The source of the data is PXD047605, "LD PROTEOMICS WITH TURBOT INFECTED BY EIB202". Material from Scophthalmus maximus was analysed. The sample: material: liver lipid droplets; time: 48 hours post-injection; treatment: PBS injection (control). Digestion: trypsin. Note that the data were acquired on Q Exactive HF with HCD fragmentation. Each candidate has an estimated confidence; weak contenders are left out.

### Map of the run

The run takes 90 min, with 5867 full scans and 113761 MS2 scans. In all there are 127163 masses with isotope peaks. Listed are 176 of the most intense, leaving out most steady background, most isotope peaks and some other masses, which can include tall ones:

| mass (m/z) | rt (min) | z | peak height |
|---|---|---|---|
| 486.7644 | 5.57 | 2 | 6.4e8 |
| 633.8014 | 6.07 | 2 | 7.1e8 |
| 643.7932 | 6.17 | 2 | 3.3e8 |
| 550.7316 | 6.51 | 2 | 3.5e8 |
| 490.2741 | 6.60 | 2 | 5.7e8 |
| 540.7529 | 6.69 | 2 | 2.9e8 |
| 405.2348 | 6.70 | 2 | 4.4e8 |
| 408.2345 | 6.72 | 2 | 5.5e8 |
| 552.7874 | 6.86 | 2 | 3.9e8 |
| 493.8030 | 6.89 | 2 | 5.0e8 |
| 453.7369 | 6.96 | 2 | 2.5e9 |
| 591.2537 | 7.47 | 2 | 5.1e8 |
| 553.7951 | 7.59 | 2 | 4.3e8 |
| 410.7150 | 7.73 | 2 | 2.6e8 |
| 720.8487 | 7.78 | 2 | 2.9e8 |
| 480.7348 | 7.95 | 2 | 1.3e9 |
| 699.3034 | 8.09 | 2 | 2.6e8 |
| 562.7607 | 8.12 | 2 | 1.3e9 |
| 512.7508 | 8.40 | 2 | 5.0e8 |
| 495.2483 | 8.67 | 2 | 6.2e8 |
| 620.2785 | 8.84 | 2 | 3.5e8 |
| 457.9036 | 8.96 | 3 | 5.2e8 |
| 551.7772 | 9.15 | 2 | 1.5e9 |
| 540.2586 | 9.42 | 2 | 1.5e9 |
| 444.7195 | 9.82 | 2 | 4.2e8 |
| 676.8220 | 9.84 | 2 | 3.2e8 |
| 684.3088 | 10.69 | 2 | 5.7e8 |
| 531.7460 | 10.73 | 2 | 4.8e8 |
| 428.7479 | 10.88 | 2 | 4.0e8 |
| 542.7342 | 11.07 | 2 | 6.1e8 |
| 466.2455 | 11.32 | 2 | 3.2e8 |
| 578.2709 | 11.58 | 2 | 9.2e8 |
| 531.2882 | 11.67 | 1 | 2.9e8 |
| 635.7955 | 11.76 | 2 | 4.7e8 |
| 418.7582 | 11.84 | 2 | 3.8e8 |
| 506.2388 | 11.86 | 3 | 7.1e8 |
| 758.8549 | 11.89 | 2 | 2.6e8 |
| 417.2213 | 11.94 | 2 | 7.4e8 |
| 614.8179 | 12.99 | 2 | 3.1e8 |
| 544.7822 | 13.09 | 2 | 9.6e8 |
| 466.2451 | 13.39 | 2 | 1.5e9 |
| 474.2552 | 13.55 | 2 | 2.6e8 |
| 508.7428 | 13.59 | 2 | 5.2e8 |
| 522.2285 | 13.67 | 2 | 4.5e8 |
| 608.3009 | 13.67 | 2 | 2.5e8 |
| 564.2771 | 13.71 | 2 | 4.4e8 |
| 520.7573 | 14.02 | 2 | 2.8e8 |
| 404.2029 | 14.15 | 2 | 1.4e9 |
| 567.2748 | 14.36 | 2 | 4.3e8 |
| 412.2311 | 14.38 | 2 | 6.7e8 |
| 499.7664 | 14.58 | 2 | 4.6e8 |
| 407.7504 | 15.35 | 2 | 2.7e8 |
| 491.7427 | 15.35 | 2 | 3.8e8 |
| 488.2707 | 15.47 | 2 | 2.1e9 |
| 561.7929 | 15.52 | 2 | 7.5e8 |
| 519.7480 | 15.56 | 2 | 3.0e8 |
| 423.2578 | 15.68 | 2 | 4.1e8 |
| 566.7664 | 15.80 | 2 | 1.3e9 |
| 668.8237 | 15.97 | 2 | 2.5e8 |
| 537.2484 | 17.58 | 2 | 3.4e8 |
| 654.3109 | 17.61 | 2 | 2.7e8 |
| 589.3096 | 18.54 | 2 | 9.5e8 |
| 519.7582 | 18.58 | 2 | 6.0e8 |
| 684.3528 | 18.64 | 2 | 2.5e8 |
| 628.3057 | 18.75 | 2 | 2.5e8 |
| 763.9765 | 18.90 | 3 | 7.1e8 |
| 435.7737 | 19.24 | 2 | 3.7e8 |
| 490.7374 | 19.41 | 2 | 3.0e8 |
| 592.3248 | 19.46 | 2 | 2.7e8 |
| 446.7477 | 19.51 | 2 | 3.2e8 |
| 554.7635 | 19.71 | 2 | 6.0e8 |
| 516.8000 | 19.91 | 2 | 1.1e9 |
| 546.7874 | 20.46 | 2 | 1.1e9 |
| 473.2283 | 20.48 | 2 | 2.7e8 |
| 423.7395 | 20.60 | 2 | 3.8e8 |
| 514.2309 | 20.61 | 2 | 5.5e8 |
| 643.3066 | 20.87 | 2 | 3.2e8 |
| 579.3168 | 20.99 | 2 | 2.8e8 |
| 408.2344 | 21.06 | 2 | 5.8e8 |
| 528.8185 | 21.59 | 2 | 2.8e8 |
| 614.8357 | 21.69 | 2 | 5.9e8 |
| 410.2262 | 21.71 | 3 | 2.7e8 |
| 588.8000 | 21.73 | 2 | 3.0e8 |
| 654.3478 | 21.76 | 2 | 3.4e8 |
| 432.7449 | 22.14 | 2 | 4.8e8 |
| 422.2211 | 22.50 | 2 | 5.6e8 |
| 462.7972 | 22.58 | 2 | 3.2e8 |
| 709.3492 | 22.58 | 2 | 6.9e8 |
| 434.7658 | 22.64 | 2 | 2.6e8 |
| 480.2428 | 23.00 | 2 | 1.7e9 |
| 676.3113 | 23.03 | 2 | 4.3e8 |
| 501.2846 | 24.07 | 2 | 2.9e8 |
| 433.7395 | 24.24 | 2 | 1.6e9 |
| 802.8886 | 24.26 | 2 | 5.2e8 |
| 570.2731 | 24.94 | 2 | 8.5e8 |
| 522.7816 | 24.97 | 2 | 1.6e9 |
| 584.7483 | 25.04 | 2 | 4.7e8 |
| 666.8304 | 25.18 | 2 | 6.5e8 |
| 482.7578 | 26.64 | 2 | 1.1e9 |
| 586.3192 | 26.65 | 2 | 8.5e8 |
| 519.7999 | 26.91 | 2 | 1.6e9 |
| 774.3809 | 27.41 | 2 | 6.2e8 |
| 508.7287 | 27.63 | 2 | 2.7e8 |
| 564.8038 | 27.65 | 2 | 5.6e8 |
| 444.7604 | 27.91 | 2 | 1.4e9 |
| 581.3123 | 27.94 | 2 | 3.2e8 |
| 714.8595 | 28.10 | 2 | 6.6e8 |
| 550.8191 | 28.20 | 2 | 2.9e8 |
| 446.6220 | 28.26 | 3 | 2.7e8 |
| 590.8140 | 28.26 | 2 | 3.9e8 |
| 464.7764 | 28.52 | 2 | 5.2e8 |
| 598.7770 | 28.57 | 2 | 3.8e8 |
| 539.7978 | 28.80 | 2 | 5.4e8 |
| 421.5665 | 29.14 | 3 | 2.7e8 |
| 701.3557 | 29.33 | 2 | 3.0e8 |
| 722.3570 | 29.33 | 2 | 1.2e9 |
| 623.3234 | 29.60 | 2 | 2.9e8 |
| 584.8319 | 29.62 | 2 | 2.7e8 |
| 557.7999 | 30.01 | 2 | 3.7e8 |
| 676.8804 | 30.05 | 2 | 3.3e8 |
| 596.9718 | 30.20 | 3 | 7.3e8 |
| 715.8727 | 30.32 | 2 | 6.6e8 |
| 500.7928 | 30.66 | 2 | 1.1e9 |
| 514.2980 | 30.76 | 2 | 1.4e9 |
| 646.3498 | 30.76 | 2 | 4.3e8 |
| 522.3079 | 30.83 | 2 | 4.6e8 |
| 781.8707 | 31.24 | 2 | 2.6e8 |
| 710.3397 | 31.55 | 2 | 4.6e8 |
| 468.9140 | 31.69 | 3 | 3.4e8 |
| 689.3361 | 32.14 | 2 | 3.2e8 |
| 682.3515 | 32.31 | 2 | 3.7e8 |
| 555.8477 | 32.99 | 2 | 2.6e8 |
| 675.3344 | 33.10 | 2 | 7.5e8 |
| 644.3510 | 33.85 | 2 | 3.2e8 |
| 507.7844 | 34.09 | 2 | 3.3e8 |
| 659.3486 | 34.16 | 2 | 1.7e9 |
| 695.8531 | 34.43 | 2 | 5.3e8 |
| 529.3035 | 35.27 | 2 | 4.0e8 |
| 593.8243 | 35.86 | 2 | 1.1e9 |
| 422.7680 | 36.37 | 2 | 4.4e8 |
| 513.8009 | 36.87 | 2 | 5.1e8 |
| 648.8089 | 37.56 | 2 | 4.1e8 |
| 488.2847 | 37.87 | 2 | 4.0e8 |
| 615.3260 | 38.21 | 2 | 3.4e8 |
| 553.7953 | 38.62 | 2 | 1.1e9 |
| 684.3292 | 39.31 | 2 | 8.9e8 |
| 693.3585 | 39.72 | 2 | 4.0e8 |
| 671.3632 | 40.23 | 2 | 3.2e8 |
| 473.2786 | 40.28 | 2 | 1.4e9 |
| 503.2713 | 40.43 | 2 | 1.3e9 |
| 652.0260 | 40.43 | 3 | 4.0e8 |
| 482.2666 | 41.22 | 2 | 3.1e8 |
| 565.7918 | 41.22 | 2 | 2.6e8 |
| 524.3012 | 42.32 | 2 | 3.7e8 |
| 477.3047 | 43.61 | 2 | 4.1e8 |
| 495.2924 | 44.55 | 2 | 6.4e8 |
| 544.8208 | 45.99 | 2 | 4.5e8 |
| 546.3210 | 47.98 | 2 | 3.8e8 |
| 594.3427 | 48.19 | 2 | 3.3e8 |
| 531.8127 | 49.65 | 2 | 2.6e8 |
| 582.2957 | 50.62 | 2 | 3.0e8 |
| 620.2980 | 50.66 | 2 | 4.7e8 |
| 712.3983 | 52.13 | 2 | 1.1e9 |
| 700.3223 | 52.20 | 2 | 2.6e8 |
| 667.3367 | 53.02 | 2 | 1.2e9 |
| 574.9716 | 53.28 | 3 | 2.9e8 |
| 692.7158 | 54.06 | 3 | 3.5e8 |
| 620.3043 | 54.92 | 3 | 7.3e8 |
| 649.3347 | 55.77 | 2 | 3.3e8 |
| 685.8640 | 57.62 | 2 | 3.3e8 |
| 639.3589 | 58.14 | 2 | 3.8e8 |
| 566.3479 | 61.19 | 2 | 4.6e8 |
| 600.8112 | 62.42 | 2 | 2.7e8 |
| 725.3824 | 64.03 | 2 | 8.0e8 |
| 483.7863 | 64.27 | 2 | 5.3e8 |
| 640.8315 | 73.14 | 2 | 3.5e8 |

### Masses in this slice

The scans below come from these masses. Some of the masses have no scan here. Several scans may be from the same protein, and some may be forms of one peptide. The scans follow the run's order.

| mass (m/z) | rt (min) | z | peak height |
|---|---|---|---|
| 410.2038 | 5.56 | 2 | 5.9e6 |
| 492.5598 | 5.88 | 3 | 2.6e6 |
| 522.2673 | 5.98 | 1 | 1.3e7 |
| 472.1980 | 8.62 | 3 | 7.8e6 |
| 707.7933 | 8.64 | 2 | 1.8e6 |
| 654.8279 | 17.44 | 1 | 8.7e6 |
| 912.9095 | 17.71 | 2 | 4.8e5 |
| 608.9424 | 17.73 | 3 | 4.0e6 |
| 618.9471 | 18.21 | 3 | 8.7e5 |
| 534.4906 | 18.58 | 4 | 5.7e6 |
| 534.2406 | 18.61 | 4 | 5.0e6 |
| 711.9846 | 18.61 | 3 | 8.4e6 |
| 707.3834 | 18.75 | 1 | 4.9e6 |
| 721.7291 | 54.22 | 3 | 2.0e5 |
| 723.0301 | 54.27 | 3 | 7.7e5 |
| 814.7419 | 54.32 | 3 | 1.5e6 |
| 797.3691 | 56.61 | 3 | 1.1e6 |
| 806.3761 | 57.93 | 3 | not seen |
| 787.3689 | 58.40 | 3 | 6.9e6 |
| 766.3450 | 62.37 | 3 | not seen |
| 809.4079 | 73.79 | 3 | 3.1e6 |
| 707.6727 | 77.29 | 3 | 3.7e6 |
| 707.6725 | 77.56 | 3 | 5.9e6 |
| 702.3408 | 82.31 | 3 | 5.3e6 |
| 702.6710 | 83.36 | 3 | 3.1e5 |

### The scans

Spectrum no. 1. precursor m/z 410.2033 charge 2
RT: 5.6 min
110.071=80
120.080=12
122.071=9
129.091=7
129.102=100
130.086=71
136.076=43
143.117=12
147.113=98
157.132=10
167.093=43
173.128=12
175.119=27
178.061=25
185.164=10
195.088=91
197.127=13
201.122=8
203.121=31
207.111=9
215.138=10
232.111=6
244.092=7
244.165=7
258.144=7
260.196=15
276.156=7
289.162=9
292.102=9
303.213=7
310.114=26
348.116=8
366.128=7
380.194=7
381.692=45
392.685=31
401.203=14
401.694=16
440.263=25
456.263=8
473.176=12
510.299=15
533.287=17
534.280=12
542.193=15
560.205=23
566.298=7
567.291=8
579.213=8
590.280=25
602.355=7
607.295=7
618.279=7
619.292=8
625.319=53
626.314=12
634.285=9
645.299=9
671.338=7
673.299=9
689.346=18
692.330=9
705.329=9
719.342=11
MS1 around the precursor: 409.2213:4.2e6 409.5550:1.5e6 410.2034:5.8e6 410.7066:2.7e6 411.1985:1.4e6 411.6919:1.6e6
Fragment annotation: y1-H2O (129.102), y1 (147.113), b2 (195.088), H immonium (110.071), y1-NH3 (130.086), y5 (625.319), y6++ (381.692), Y immonium (136.076), a2 (167.093), b3 (310.114), b5 (560.205), p-NH3++ (401.694), y2 (260.196), p-H2O++ (401.203), int. SL-CO (173.128), b4 (473.176), b3-H2O (292.102), a6 (645.299), b6 (673.299), int. DYS-H2O (348.116), int. SL (201.122), int. DYS (366.128)
Match: GHDYSLK
Posterior probability: 99%
Alternative assignments: none

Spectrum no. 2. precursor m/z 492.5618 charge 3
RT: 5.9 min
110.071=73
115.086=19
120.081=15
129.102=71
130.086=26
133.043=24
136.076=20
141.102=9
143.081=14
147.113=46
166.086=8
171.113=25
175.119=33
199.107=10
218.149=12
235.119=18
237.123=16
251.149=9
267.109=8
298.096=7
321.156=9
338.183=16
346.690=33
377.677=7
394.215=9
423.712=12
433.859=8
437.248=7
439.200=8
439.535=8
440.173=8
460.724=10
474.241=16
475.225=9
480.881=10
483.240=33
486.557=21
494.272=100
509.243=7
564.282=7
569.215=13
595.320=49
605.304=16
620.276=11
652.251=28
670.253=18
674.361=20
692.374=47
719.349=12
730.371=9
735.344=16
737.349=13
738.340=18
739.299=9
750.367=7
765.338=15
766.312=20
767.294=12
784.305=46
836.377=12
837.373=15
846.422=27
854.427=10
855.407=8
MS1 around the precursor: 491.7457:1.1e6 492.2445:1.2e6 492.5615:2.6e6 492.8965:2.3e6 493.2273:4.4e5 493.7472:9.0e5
Fragment annotation: y4 (494.272), H immonium (110.071), y5 (595.320), y6 (692.374), b7 (784.305), y1 (175.119), y6++ (346.690), b6-H2O (652.251), int. PT-CO (171.113), C(cam) immonium (133.043), p-H2O+++ (486.557), y6-H2O (674.361), Y immonium (136.076), a2 (115.086), p++ (738.340), b6 (670.253), y2 (338.183), b2 (143.081), b5 (569.215), int. PT (199.107), y2-NH3 (321.156), int. HE (267.109), b4 (440.173), y3 (437.248), int. C(cam)H (298.096)
Match: AAC(cam)HETNPTGVYR
Posterior probability: 99%
Alternative assignments: none

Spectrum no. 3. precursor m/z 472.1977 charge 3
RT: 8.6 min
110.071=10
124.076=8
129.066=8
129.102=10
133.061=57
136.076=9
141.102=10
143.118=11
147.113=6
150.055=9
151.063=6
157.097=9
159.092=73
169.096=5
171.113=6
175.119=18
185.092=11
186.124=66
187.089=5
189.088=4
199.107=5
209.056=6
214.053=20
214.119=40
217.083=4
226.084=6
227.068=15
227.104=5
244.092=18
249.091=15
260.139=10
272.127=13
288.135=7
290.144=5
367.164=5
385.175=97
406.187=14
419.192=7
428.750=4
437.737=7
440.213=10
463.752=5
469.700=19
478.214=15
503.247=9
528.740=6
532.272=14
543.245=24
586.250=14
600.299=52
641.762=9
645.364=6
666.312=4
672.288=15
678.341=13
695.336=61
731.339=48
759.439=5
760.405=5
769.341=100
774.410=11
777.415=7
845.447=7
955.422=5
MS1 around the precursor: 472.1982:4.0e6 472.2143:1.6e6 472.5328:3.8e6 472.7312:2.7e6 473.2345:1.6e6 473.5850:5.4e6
Fragment annotation: y6 (769.341), y6++ (385.175), W immonium (159.092), y4 (543.245), y7-NH3++ (469.700), b2 (244.092), y1 (175.119), b2-NH3 (227.068), y7++ (478.214), y5 (672.288), y3 (406.187), y9++ (586.250), y4++ (272.127), H immonium (110.071), int. TW-CO (260.139), y10-NH3++ (641.762), int. TW (288.135), b2-H2O (226.084), y8++ (528.740), int. PE-CO (199.107), int. PE (227.104), y7 (955.422), int. DT (217.083), int. DT-CO (189.088)
Match: DQDTWPEHC(cam)AR
Posterior probability: 99%
Alternative assignments: none

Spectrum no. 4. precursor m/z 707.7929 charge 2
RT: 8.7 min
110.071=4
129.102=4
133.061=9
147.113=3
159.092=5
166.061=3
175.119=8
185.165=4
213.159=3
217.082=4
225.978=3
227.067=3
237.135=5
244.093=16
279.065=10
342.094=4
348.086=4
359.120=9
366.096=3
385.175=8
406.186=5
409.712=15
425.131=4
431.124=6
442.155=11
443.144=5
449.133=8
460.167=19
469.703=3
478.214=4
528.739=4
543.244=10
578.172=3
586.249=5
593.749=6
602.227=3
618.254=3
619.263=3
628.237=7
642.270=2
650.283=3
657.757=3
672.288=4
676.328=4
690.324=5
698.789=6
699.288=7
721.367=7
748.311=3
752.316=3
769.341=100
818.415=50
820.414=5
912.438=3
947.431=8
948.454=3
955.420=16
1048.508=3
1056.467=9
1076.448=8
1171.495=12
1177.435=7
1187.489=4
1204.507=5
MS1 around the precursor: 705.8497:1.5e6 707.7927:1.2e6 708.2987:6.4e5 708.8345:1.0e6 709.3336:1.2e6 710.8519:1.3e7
Same neutral mass as scan 3, in a different charge state and at about the same time. The peaks in common include scan 3's y4, y5, y6, y6++, y7, y7++, y8++ and y9++.
Fragment annotation: y6 (769.341), b4 (460.167), b2 (244.093), y7 (955.420), y9 (1171.495), b4-H2O (442.155), y4 (543.244), y8 (1056.467), b3 (359.120), y6++ (385.175), y1 (175.119), b5-H2O (628.237), p-H2O++ 13C (699.288), p-H2O++ (698.789), b4-NH3 (443.144), y9++ (586.249), W immonium (159.092), y3 (406.186), H immonium (110.071), b3-NH3 (342.094), y5 (672.288), y7++ (478.214), y8++ (528.739), int. DT (217.082), b2-NH3 (227.067), y10++ (650.283), y6-NH3 (752.316), y7-NH3++ (469.703)
Match: DQDTWPEHC(cam)AR
Posterior probability: 99%
Alternative assignments: none

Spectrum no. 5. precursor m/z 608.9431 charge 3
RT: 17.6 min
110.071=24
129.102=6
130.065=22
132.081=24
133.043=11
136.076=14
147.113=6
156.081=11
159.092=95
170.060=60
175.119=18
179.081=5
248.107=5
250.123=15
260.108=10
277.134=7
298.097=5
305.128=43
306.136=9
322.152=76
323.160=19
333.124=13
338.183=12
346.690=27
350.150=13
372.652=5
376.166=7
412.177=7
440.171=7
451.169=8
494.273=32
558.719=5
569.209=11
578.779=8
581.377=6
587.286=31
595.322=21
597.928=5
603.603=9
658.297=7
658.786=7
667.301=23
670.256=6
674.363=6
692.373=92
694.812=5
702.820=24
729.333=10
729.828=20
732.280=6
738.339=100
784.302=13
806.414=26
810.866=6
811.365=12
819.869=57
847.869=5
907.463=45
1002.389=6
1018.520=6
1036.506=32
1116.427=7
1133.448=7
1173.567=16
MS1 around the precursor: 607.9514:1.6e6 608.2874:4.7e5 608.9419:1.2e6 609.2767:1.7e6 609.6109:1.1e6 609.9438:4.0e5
Compared with scan 2, the neutral mass is about 349.14 Da heavier. Recurring here: scan 2's y1, y2, y4, y5, y6 and y6++. Moved by the same mass: scan 2's b7 to 1133.448 (b9 here).
Fragment annotation: y13++ (738.339), W immonium (159.092), y6 (692.373), a2 (322.152), y14++ (819.869), y8 (907.463), y9 (1036.506), y4 (494.273), y10++ (587.286), y6++ (346.690), y7 (806.414), y12++ (702.820), H immonium (110.071), y11++ (667.301), y5 (595.322), y13-NH3++ (729.828), y1 (175.119), y10 (1173.567), Y immonium (136.076), b2 (350.150), y2 (338.183), y14-NH3++ (811.365), C(cam) immonium (133.043), y13-H2O++ (729.333), b9-NH3 (1116.427), b9 (1133.448), y11-H2O++ (658.297), y11-NH3++ (658.786), int. AAC(cam)H (440.171), y6-H2O (674.363), y14-H2O++ (810.866), b9-NH3++ (558.719), int. C(cam)H (298.097)
Match: WYAAC(cam)HETNPTGVYR
Posterior probability: 99%
Alternative assignments: none

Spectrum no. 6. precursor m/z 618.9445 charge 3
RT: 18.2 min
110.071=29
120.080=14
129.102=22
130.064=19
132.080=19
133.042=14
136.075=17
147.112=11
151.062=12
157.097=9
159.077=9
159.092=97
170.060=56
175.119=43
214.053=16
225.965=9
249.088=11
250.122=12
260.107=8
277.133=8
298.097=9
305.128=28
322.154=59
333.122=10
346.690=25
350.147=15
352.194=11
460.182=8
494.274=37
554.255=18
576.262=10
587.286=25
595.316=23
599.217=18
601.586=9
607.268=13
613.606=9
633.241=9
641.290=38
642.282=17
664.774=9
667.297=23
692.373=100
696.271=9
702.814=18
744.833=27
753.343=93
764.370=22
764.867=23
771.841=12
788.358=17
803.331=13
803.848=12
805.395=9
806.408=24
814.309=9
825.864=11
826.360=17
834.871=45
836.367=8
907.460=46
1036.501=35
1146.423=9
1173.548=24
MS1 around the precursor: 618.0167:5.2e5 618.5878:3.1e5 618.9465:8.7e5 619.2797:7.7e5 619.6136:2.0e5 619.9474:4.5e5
Fragment annotation: y6 (692.373), W immonium (159.092), y13++ (753.343), a2 (322.154), y8 (907.460), y14++ (834.871), y1 (175.119), y4 (494.274), y9 (1036.501), H immonium (110.071), y13-NH3++ (744.833), y10++ (587.286), y6++ (346.690), y7 (806.408), y10 (1173.548), y11++ (667.297), y5 (595.316), int. GV-CO (129.102), y12++ (702.814), y14-NH3++ (826.360), Y immonium (136.075), b2 (350.147), C(cam) immonium (133.042), y14-H2O++ (825.864), int. TAC(cam) (333.122), b9-NH3 (1146.423), int. GV (157.097), int. TG (159.077), int. C(cam)H (298.097)
Match: WYTAC(cam)HETNPTGVYR
Posterior probability: 99%
Alternative assignments: none

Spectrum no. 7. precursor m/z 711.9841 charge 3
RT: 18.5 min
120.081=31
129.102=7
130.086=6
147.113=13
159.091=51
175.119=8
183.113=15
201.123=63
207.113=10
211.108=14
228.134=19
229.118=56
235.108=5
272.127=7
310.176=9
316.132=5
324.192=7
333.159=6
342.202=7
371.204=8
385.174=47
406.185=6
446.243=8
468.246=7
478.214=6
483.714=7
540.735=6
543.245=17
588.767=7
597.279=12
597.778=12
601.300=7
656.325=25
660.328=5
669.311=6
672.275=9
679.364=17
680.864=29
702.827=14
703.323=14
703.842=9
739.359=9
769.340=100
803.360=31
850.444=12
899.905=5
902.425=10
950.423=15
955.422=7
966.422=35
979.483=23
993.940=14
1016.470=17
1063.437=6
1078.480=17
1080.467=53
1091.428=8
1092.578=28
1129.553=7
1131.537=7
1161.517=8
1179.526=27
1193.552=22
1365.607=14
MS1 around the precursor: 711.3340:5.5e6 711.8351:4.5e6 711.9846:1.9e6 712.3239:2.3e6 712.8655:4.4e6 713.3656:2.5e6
Compared with scan 3, the neutral mass is about 719.36 Da heavier. Recurring here: that scan's y1, y3, y4, y4++, y6, y6++, y7 and y7++.
Fragment annotation: y6 (769.340), W immonium (159.091), y6++ (385.174), F immonium (120.081), b10 (1179.526), b9 (1078.480), y4 (543.245), y15++ (950.423), b11 (1365.607), y16++ (993.940), a2 (207.113), b10-H2O (1161.517), y1 (175.119), y4++ (272.127), y7 (955.422), y7++ (478.214), y3 (406.185), y14++ (899.905), b2 (235.108)
Match: FSTLDRDQDTWPEHC(cam)AR
Posterior probability: 99%
Alternative assignments: none
Likely also present: EVINYM(ox)STSAYK/2 at m/z 711.33, with y1 (147.113), b2 (229.118), y2 (310.176), b3 (342.202), y4 (468.246), y6 (656.325), y7 (803.360), y8 (966.422), y9 (1080.467), y10 (1193.552)

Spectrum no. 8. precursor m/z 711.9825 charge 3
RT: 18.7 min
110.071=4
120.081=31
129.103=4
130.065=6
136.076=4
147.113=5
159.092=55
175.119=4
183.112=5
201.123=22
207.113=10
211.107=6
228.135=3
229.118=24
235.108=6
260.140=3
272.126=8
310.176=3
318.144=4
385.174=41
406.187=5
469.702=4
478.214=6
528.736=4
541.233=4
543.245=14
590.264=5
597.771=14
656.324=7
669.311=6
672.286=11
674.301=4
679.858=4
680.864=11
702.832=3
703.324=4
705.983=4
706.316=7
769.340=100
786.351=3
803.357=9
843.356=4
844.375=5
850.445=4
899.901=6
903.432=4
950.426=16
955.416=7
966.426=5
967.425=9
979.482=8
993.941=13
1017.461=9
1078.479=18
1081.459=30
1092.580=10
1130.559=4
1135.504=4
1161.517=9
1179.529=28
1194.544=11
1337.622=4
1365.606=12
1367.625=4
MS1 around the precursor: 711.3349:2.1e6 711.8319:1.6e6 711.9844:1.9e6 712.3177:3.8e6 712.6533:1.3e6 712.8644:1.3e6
The same precursor as scan 7 and at about the same time. Recurring here: scan 7's y4++, y6, y6++, y7, y7++, y14++, y15++ and y16++.
Fragment annotation: y6 (769.340), W immonium (159.092), y6++ (385.174), F immonium (120.081), b10 (1179.529), int. LD (229.118), int. LD-CO (201.123), b9 (1078.479), y15++ (950.426), y4 (543.245), y16++ (993.941), b11 (1365.606), y5 (672.286), a2 (207.113), b10-H2O (1161.517), y4++ (272.126), y7 (955.416), p-NH3+++ (706.316), y14++ (899.901), y7++ (478.214), b2 (235.108), y3 (406.187), b10++ (590.264), y13++ (843.356), p-H2O+++ (705.983), y8++ (528.736), y1 (175.119), b3-H2O (318.144), b11-H2O++ (674.301), y7-NH3++ (469.702), H immonium (110.071)
Match: FSTLDRDQDTWPEHC(cam)AR
Posterior probability: 99%
Alternative assignments: none

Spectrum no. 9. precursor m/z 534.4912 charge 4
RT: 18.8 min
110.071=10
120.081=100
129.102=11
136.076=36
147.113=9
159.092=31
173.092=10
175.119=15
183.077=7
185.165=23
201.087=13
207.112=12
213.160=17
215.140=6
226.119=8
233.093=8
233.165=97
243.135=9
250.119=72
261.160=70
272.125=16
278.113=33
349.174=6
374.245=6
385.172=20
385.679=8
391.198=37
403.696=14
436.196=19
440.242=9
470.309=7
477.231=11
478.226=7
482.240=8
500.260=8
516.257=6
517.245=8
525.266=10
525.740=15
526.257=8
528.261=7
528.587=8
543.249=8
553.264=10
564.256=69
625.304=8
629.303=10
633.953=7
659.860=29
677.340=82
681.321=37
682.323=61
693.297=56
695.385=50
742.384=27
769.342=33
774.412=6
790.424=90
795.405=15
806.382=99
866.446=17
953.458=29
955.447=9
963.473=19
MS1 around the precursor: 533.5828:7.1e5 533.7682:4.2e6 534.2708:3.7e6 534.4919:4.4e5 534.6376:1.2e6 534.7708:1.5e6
Fragment annotation: F immonium (120.081), b5 (564.256), y6 (769.342), W immonium (159.092), y6++ (385.172), y4++ (272.125), y1 (175.119), a2 (207.112), H immonium (110.071), y4 (543.249), b8++ (482.240), y15+++ (633.953)
Match: FSTLDRDQDTWPEHC(cam)AR as its M+1 isotope
Posterior probability: 45%
Alternative assignments: something else, 55%

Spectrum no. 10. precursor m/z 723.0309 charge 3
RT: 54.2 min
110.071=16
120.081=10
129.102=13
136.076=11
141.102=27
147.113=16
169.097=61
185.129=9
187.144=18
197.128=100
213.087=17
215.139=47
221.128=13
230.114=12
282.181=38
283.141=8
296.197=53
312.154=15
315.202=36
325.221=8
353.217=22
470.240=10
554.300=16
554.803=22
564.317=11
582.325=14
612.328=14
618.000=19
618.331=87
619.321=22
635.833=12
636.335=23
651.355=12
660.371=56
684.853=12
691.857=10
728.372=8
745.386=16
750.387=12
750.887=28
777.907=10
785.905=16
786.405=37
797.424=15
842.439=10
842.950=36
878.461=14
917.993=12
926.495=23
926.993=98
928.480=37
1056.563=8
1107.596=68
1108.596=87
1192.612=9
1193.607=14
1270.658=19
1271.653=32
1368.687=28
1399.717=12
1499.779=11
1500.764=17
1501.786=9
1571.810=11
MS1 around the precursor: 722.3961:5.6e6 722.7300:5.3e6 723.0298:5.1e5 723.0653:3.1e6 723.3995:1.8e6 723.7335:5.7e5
Fragment annotation: y18++ (928.480), y12 (1271.653), y13 (1368.687), y12++ (636.335), y18+++ (619.321), b2 (213.087), y1 (147.113), H immonium (110.071), b3 (312.154), b9-H2O (878.461), y1-H2O (129.102), y13++ (684.853), y16-H2O++ (842.439), F immonium (120.081), y15++ (777.907)
Match: DPVPGFSVPAAEHSTITAWGK
Posterior probability: 90%
Alternative assignments: none
Likely also present: ITVPALATQYPNVHPFTPAK/3 at m/z 722.40, with b2 (215.139), y3 (315.202), y6 (660.371), y10 (1107.596), y11 (1270.658), y13 (1499.779)

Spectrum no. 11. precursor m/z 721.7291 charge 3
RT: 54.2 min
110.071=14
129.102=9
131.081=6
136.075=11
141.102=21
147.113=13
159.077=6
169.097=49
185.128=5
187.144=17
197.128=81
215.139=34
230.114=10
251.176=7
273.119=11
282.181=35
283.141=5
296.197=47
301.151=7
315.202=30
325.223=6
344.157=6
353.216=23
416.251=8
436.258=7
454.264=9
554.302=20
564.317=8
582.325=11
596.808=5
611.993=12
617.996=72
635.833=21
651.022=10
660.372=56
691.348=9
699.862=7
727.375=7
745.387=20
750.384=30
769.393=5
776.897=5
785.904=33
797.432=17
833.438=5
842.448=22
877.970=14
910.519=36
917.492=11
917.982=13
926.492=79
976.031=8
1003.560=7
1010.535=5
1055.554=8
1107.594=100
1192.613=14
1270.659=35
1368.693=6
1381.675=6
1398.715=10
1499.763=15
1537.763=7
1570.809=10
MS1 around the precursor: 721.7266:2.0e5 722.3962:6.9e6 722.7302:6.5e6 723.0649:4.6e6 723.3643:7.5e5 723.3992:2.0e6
Fragment annotation: y17++ (910.519), y1 (147.113), b3 (273.119), y1-H2O (129.102), b2 (159.077), b4 (344.157), a2 (131.081)
Match: SANAPLVVRPDSGNPLDTVLK
Posterior probability: 60%
Alternative assignments: something else, 40%
Likely also present: ITVPALATQYPNVHPFTPAK/3 at m/z 722.40, with b2 (215.139), y3 (315.202), y4 (416.251), y6 (660.372), y7 (797.432), y10 (1107.594), y11 (1270.659), y12 (1398.715), y13 (1499.763), y14 (1570.809)

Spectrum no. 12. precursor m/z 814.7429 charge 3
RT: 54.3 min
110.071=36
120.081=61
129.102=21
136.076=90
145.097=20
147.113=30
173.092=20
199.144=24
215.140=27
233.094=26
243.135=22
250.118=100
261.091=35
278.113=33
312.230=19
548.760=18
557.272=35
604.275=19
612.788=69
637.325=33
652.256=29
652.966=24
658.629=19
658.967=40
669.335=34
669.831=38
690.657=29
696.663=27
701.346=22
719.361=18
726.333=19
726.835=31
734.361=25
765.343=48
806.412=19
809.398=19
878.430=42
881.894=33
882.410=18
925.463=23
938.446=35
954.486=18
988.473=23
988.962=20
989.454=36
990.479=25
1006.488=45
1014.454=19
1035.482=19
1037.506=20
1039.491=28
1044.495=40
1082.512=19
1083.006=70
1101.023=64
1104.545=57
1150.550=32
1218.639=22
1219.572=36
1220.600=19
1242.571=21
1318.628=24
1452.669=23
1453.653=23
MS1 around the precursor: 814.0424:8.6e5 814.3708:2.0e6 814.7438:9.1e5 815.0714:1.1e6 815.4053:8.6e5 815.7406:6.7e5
Fragment annotation: b11++ (612.788), y6 (765.343), y8 (1006.488), y7 (878.430), b12++ 13C (669.831), y8-NH3 (989.454), H immonium (110.071), b12++ (669.335), b6 (637.325), y1 (147.113), y5 (652.256), a2 (215.140), y8-H2O (988.473), y6-CH4SO (701.346), y10 (1218.639), b2 (243.135), y1-H2O (129.102), b11-NH3++ (604.275), b10++ (548.760)
Match: LESGHLPSM(ox)QQLVQILDNEM(ox)K
Posterior probability: 99%
Alternative assignments: none

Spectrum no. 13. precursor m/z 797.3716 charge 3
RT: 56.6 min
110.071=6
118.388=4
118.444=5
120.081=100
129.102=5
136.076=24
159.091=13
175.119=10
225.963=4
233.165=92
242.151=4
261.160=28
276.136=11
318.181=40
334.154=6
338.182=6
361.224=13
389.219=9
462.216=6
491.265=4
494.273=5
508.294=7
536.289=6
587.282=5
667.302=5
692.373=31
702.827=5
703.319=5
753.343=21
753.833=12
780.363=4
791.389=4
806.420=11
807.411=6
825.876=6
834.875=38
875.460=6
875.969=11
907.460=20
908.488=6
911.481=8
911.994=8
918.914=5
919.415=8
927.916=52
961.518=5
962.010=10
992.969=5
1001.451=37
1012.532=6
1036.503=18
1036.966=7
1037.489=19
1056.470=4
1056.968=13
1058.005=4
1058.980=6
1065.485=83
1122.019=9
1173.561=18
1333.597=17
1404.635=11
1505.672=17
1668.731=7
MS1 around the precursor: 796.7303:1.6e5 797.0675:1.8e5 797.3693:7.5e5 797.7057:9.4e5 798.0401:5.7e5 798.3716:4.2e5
Against scan 6, the neutral mass is about 535.28 Da heavier. Shared peaks include scan 6's y8, y9, y10, y10++, y11++, y12++, y13++ and y14++.
Fragment annotation: F immonium (120.081), a2 (233.165), y18++ (1065.485), y15++ (927.916), b3 (318.181), y14++ (834.875), y16++ (1001.451), y6 (692.373), b2 (261.160), Y immonium (136.076), y13++ (753.343), y8 (907.460), y9 (1036.503), y10 (1173.561), y11 (1333.597), y13 (1505.672), W immonium (159.091), y18-NH3++ (1056.968), a4 (361.224), y7 (806.420), y12 (1404.635), int. GAF (276.136), y1 (175.119), y19++ (1122.019), b4 (389.219), y15-H2O++ 13C (919.415), y17++ (1036.966), a5 (508.294), y14 (1668.731), int. GAFW (462.216), int. FW (334.154), b5 (536.289), y14-H2O++ (825.876), y2 (338.182), H immonium (110.071), y15-H2O++ (918.914), y12++ (702.827), y10++ (587.282), y11++ (667.302), y4 (494.273), y18-H2O++ (1056.470), int. LGA (242.151)
Match: FLGAFWYTAC(cam)HETNPTGVYR
Posterior probability: 99%
Alternative assignments: none

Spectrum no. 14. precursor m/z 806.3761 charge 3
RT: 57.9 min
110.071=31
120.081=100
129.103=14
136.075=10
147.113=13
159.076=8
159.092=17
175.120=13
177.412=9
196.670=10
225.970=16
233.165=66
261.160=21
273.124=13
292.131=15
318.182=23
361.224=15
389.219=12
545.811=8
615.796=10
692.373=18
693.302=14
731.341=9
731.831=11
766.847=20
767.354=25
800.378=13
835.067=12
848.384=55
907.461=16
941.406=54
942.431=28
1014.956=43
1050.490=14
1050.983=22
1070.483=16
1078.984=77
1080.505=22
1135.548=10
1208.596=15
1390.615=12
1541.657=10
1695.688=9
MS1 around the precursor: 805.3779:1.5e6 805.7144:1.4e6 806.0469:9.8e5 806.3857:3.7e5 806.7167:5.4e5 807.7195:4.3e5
Compared with scan 5, this peptide measures about 592.30 Da heavier. Shared peaks include that scan's y1, y6 and y8.
Fragment annotation: F immonium (120.081), y18++ (1078.984), a2 (233.165), y14++ (848.384), y16++ (1014.956), H immonium (110.071), y13++ 13C (767.354), b3 (318.182), y17++ 13C (1050.983), b2 (261.160), y13++ (766.847), y6 (692.373), W immonium (159.092), y18-NH3++ (1070.483), y8 (907.461), a4 (361.224), y17++ (1050.490), p-H2O+++ (800.378), y1 (175.120), y11 (1390.615), b4 (389.219), y10++ (615.796), Y immonium (136.075), y12++ (731.341), int. TG (159.076)
Match: FLGAFWYAAC(cam)H(cam)ETNPTGVYR
Posterior probability: 60%
Alternative assignments: FLGAFWYAAC(cam)HE(cam)TNPTGVYR, 10%; something else, 30%

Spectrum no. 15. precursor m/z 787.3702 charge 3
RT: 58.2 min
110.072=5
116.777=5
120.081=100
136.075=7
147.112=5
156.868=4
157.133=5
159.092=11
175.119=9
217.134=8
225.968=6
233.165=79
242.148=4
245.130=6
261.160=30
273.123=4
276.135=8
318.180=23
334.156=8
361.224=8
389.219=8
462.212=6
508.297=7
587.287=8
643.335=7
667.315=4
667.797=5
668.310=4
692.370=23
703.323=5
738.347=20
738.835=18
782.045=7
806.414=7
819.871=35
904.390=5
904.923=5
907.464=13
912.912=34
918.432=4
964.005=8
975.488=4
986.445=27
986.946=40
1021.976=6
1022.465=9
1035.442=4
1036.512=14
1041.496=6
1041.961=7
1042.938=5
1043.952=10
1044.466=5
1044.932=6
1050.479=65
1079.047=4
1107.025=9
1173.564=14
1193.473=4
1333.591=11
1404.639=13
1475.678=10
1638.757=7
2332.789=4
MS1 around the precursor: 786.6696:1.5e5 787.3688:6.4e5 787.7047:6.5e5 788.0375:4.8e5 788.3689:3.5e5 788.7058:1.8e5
Compared with scan 5, this peptide measures about 535.28 Da heavier. Recurring here: that scan's y6, y7, y8, y9, y10, y10++, y13++ and y14++.
Fragment annotation: F immonium (120.081), a2 (233.165), y18++ (1050.479), y16++ 13C (986.946), y14++ (819.871), y15++ (912.912), b2 (261.160), y16++ (986.445), b3 (318.180), y6 (692.370), y13++ (738.347), y9 (1036.512), y10 (1173.564), y12 (1404.639), y8 (907.464), y11 (1333.591), W immonium (159.092), y13 (1475.678), y19++ (1107.025), y1 (175.119), b4 (389.219), y10++ (587.287), int. GAF (276.135), a4 (361.224), int. FW (334.156), y18-NH3++ (1041.961), y7 (806.414), Y immonium (136.075), y14 (1638.757), y17++ (1021.976), int. GAFW (462.212), H immonium (110.072), y15-NH3++ (904.390), int. LGA (242.148)
Match: FLGAFWYAAC(cam)HETNPTGVYR
Posterior probability: 99%
Alternative assignments: none

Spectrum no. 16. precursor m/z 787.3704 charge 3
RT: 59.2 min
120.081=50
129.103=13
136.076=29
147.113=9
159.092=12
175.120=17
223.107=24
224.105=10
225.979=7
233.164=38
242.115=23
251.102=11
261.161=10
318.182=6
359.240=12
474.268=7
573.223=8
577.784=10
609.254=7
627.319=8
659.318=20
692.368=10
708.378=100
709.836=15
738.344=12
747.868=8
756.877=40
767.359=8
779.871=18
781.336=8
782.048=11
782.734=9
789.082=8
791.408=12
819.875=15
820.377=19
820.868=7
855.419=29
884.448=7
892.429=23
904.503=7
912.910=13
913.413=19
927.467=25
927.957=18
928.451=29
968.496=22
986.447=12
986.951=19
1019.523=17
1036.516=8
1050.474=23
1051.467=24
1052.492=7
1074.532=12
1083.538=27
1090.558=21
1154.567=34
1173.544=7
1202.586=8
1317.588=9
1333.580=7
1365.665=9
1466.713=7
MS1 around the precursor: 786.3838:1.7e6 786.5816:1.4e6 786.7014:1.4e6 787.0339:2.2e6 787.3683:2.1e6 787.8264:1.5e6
Same precursor as scan 15. The peaks in common include scan 15's y6, y9, y11, y13++, y14++, y15++, y16++ and y18++.
Fragment annotation: F immonium (120.081), a2 (233.164), Y immonium (136.076), y18++ (1050.474), y14++ 13C (820.377), y15++ 13C (913.413), y16++ 13C (986.951), y1 (175.120), y14++ (819.875), y15++ (912.910), y16++ (986.447), W immonium (159.092), y13++ (738.344), b2 (261.161), y6 (692.368), y9 (1036.516), y11 (1333.580), b3 (318.182)
Match: FLGAFWYAAC(cam)HETNPTGVYR
Posterior probability: 99%
Alternative assignments: none

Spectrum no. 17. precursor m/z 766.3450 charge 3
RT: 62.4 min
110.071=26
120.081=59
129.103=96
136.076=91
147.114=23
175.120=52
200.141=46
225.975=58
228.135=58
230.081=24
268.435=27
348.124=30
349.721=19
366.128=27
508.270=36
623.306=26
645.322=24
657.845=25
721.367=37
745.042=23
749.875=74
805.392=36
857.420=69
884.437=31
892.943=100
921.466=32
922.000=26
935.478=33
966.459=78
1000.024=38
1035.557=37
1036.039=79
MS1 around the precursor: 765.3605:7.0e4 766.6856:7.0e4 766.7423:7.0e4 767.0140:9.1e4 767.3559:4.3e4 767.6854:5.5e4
Fragment annotation: y15++ (892.943), Y immonium (136.076), y7 (966.459), y12++ (749.875), y14++ (857.420), F immonium (120.081), y1 (175.120), y11++ (721.367), y13-NH3++ (805.392), y3 (508.270), y15-NH3++ (884.437), b3-H2O (348.124), b3 (366.128), y4 (623.306), H immonium (110.071)
Match: DSYM(ox)ASQGPLQHTIEDFWR
Posterior probability: 99%
Alternative assignments: none

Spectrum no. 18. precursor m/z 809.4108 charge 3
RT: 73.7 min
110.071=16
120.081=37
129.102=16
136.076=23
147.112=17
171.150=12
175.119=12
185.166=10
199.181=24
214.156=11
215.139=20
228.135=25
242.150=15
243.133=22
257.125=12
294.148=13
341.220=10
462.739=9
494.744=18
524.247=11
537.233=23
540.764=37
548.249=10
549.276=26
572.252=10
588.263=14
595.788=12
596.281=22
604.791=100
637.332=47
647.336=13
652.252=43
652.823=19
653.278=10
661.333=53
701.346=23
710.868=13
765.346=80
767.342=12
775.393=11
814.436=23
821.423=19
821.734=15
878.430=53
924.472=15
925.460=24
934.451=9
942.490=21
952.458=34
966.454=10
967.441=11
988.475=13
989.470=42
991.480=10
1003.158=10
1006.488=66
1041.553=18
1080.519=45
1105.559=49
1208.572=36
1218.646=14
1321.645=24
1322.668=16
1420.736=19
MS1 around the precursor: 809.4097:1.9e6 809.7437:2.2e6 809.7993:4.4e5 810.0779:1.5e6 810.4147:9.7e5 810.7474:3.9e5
Compared with scan 12, the neutral mass is about 16.00 Da lighter. The peaks in common include that scan's b2, b6, y1, y5, y6, y7, y8 and y10. Shifted by that mass, divided by the ion's charge: that scan's b10++ to 540.764, b11++ to 604.791, b12++ to 661.333.
Fragment annotation: b11++ (604.791), y6 (765.346), y8 (1006.488), b12++ (661.333), y7 (878.430), y9 (1105.559), b6 (637.332), b10 (1080.519), y5 (652.252), y8-NH3 (989.470), b10++ (540.764), b11 (1208.572), b9 (952.458), int. VQ (228.135), b12 (1321.645), y6-CH4SO (701.346), y7-CH4SO (814.436), y4 (537.233), b2 (243.133), b11-NH3++ (596.281), y8-CH4SO (942.490), a2 (215.139), b12-NH3++ (652.823), b13 (1420.736), b8 (821.423), y8-H2O++ (494.744), y9-CH4SO (1041.553), y1 (147.112), y1-H2O (129.102), H immonium (110.071), int. QL (242.150), y10 (1218.646), y5-CH4SO (588.263), b13++ (710.868), y2 (294.148), y8-H2O (988.475), b11-H2O++ (595.788), int. QQ (257.125), int. QL-CO (214.156), b5 (524.247), int. PSMQQ (572.252), int. QLV (341.220), b9-H2O (934.451)
Match: LESGHLPSMQQLVQILDNEM(ox)K
Posterior probability: 99%
Alternative assignments: none

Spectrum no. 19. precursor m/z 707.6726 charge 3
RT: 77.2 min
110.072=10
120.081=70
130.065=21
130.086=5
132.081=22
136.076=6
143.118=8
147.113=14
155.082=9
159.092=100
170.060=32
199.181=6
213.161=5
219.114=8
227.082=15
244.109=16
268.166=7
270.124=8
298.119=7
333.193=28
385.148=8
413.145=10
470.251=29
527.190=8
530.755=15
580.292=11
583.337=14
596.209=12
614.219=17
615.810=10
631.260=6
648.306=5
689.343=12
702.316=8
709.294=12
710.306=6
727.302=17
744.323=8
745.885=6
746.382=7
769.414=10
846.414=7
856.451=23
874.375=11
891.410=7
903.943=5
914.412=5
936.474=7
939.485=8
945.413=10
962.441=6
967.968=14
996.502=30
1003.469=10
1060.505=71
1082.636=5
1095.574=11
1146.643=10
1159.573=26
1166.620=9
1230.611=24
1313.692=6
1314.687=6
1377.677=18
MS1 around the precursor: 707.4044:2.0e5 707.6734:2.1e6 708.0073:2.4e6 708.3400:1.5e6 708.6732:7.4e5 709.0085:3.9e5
Fragment annotation: W immonium (159.092), y8 (1060.505), F immonium (120.081), y8-CH4SO (996.502), y3 (470.251), y2 (333.193), y9 (1159.573), y10 (1230.611), y6 (856.451), y11 (1377.677), b6-NH3 (614.219), b7-NH3 (727.302), b2 (244.109), y8++ (530.755), y1 (147.113), y17++ (967.968), y4 (583.337), y11++ (689.343), b8-NH3 (874.375), y9++ (580.292), y9-CH4SO (1095.574), y5 (769.414), H immonium (110.072), b9-NH3 (945.413), y10++ (615.810), y10-CH4SO (1166.620), b5-NH3 (527.190), y7-CH4SO (939.485), int. FA (219.114), b7 (744.323), y14++ (846.414), y12++ 13C (746.382), b8 (891.410), b9 (962.441), y12++ (745.885), y15++ (903.943), y1-NH3 (130.086)
Match: WGADNSLFAVGM(ox)SWLHWK
Posterior probability: 99%
Alternative assignments: none

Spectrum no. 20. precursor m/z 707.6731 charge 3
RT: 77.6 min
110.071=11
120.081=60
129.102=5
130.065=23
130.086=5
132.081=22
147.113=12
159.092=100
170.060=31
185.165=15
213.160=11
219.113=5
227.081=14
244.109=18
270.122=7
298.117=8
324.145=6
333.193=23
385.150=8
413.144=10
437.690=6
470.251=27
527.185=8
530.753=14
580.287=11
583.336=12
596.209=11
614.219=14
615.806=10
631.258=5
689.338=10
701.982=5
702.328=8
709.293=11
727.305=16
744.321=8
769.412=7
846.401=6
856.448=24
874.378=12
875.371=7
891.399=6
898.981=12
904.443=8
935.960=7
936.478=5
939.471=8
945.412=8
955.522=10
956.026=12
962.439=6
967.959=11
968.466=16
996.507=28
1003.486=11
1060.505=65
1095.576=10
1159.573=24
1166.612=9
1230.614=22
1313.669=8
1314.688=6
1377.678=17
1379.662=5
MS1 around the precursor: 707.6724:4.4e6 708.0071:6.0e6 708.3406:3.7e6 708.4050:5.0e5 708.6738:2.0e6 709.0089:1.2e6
Same precursor as scan 19 and at about the same time. The peaks in common include scan 19's y8++, y9, y9++, y10, y10++, y11, y11++ and y17++.
Fragment annotation: W immonium (159.092), y8 (1060.505), F immonium (120.081), y8-CH4SO (996.507), y3 (470.251), y9 (1159.573), y6 (856.448), y2 (333.193), y10 (1230.614), b2 (244.109), y11 (1377.678), y17++ 13C (968.466), b7-NH3 (727.305), b6-NH3 (614.219), y8++ (530.753), b8-NH3 (874.378), y4 (583.336), y1 (147.113), y17++ (967.959), y7 (1003.486), H immonium (110.071), y9++ (580.287), y9-CH4SO (1095.576), y11++ (689.338), y10++ (615.806), y10-CH4SO (1166.612), b5-NH3 (527.185), b9-NH3 (945.412), b7 (744.321), y5 (769.412), y17-CH4SO++ (935.960), b8 (891.399), b9 (962.439), int. HW (324.145), y1-NH3 (130.086), y1-H2O (129.102), int. FA (219.113), b6 (631.258)
Match: WGADNSLFAVGM(ox)SWLHWK
Posterior probability: 99%
Alternative assignments: none

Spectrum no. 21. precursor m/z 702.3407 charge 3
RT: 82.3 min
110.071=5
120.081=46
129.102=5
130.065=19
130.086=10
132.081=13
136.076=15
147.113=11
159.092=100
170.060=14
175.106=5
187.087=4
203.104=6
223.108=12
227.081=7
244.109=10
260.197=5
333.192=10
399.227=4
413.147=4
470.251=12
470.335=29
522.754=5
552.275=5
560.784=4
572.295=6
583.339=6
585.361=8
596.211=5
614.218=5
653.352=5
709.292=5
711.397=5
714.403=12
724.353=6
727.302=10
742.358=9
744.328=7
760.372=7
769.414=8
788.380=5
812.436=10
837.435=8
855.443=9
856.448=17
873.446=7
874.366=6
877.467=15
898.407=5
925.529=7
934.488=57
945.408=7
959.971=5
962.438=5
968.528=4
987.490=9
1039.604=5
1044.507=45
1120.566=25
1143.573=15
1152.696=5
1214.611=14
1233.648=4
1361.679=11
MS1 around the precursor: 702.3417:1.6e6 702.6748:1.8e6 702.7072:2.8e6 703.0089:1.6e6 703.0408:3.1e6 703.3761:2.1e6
Compared with scan 19, this peptide measures about 16.00 Da lighter. The peaks in common include that scan's b7, b9, y1, y2, y3, y4, y5 and y6. Shifted by that mass, divided by the ion's charge: scan 19's y8 to 1044.507, y8++ to 522.754, y9 to 1143.573, y9++ to 572.295, y10 to 1214.611.
Fragment annotation: W immonium (159.092), F immonium (120.081), y8 (1044.507), y6 (856.448), y9 (1143.573), y10 (1214.611), y3 (470.251), y1 (147.113), y11 (1361.679), y1-NH3 (130.086), y2 (333.192), b2 (244.109), b7-NH3 (727.302), y7 (987.490), y5 (769.414), b7 (744.328), b9-NH3 (945.408), y9++ (572.295), b8-NH3 (874.366), y4 (583.339), b6-NH3 (614.218), y1-H2O (129.102), y17++ (959.971), y8++ (522.754), b9 (962.438), H immonium (110.071)
Match: WGADNSLFAVGMSWLHWK
Posterior probability: 99%
Alternative assignments: none

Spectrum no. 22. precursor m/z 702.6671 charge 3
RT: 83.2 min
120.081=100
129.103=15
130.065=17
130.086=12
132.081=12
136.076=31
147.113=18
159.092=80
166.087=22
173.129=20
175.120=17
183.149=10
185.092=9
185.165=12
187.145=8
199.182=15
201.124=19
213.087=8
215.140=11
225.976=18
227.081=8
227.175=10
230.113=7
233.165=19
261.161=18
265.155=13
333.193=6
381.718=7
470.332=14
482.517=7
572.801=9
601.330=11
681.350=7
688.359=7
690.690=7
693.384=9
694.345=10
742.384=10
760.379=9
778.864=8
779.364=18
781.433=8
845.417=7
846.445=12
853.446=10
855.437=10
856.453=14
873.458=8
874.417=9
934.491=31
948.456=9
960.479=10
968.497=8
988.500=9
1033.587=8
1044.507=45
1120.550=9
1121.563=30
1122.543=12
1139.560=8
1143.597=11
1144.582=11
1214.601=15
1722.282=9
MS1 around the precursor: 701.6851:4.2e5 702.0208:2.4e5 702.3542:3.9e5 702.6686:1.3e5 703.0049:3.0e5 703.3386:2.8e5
Against scan 21, the neutral mass is about 0.98 Da heavier. Shared peaks include scan 21's y1, y2, y6, y8, y9 and y10.
Fragment annotation: F immonium (120.081), W immonium (159.092), y8 (1044.507), y1 (147.113), y10 (1214.601), y1-H2O (129.103), y6 (856.453), y1-NH3 (130.086), y9 (1143.597), y11++ (681.350), y2 (333.193)
Match: WGADN(deam)SLFAVGMSWLHWK
Posterior probability: 85%
Alternative assignments: something else, 15%

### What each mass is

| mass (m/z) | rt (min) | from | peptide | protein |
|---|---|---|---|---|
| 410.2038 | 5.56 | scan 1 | GHDYSLK | Fibrinogen C-terminal domain-containing protein (A0A8D3DQC0) |
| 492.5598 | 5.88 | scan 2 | AAC(cam)HETNPTGVYR | Fibrinogen C-terminal domain-containing protein (A0A8D3DQC0) |
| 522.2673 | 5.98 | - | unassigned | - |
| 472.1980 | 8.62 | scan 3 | DQDTWPEHC(cam)AR | Fibrinogen C-terminal domain-containing protein (A0A8D3DQC0) |
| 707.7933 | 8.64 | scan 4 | DQDTWPEHC(cam)AR | Fibrinogen C-terminal domain-containing protein (A0A8D3DQC0) |
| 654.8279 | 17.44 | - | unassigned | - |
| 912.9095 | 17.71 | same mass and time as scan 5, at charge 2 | WYAAC(cam)HETNPTGVYR | Fibrinogen C-terminal domain-containing protein (A0A8D3DQC0) |
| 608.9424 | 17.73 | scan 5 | WYAAC(cam)HETNPTGVYR | Fibrinogen C-terminal domain-containing protein (A0A8D3DQC0) |
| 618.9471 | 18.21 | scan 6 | WYTAC(cam)HETNPTGVYR | Fibrinogen C-terminal domain-containing protein (A0A8D3DQC0) |
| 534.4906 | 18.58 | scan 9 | FSTLDRDQDTWPEHC(cam)AR as its M+1 isotope (only a guess) | Fibrinogen C-terminal domain-containing protein (A0A8D3DQC0), if the peptide is right |
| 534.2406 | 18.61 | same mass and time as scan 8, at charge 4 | FSTLDRDQDTWPEHC(cam)AR | Fibrinogen C-terminal domain-containing protein (A0A8D3DQC0) |
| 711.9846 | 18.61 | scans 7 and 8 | FSTLDRDQDTWPEHC(cam)AR | Fibrinogen C-terminal domain-containing protein (A0A8D3DQC0) |
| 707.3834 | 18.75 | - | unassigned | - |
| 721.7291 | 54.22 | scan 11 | SANAPLVVRPDSGNPLDTVLK (uncertain) | Nicotinamide phosphoribosyltransferase (A0A6A4SD12), if the peptide is right |
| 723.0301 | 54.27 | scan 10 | DPVPGFSVPAAEHSTITAWGK | Nicotinamide phosphoribosyltransferase (A0A6A4SD12) |
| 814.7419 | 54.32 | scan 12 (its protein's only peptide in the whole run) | LESGHLPSM(ox)QQLVQILDNEM(ox)K | selenot1a (rests on one peptide) |
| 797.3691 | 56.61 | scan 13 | FLGAFWYTAC(cam)HETNPTGVYR | Fibrinogen C-terminal domain-containing protein (A0A8D3DQC0) |
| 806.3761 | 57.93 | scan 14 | FLGAFWYAAC(cam)H(cam)ETNPTGVYR (uncertain) | Fibrinogen C-terminal domain-containing protein (A0A8D3DQC0), if the peptide is right |
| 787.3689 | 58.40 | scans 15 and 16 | FLGAFWYAAC(cam)HETNPTGVYR | Fibrinogen C-terminal domain-containing protein (A0A8D3DQC0) |
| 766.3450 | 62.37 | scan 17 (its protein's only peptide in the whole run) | DSYM(ox)ASQGPLQHTIEDFWR | Receptor-type tyrosine-protein phosphatase alpha (A0A6A4SRA6) (rests on one peptide) |
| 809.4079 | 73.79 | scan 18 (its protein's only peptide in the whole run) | LESGHLPSMQQLVQILDNEM(ox)K | selenot1a (rests on one peptide) |
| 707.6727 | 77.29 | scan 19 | WGADNSLFAVGM(ox)SWLHWK | Fibrinogen C-terminal domain-containing protein (A0A8D3DQC0) |
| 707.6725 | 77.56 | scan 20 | WGADNSLFAVGM(ox)SWLHWK | Fibrinogen C-terminal domain-containing protein (A0A8D3DQC0) |
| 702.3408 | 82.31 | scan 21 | WGADNSLFAVGMSWLHWK | Fibrinogen C-terminal domain-containing protein (A0A8D3DQC0) |
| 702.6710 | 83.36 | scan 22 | WGADN(deam)SLFAVGMSWLHWK | Fibrinogen C-terminal domain-containing protein (A0A8D3DQC0) |

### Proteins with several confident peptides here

- Scans 1, 2, 3, 4, 5, 6, 7, 8, 13, 15, 16, 19, 20, 21 and 22: 9 peptides of Fibrinogen C-terminal domain-containing protein (LOC118320014, A0A8D3DQC0). These scans cover residues 164-180, 182-226 and 411-430 of its 464 residues. Scans 9 and 14 may belong here too.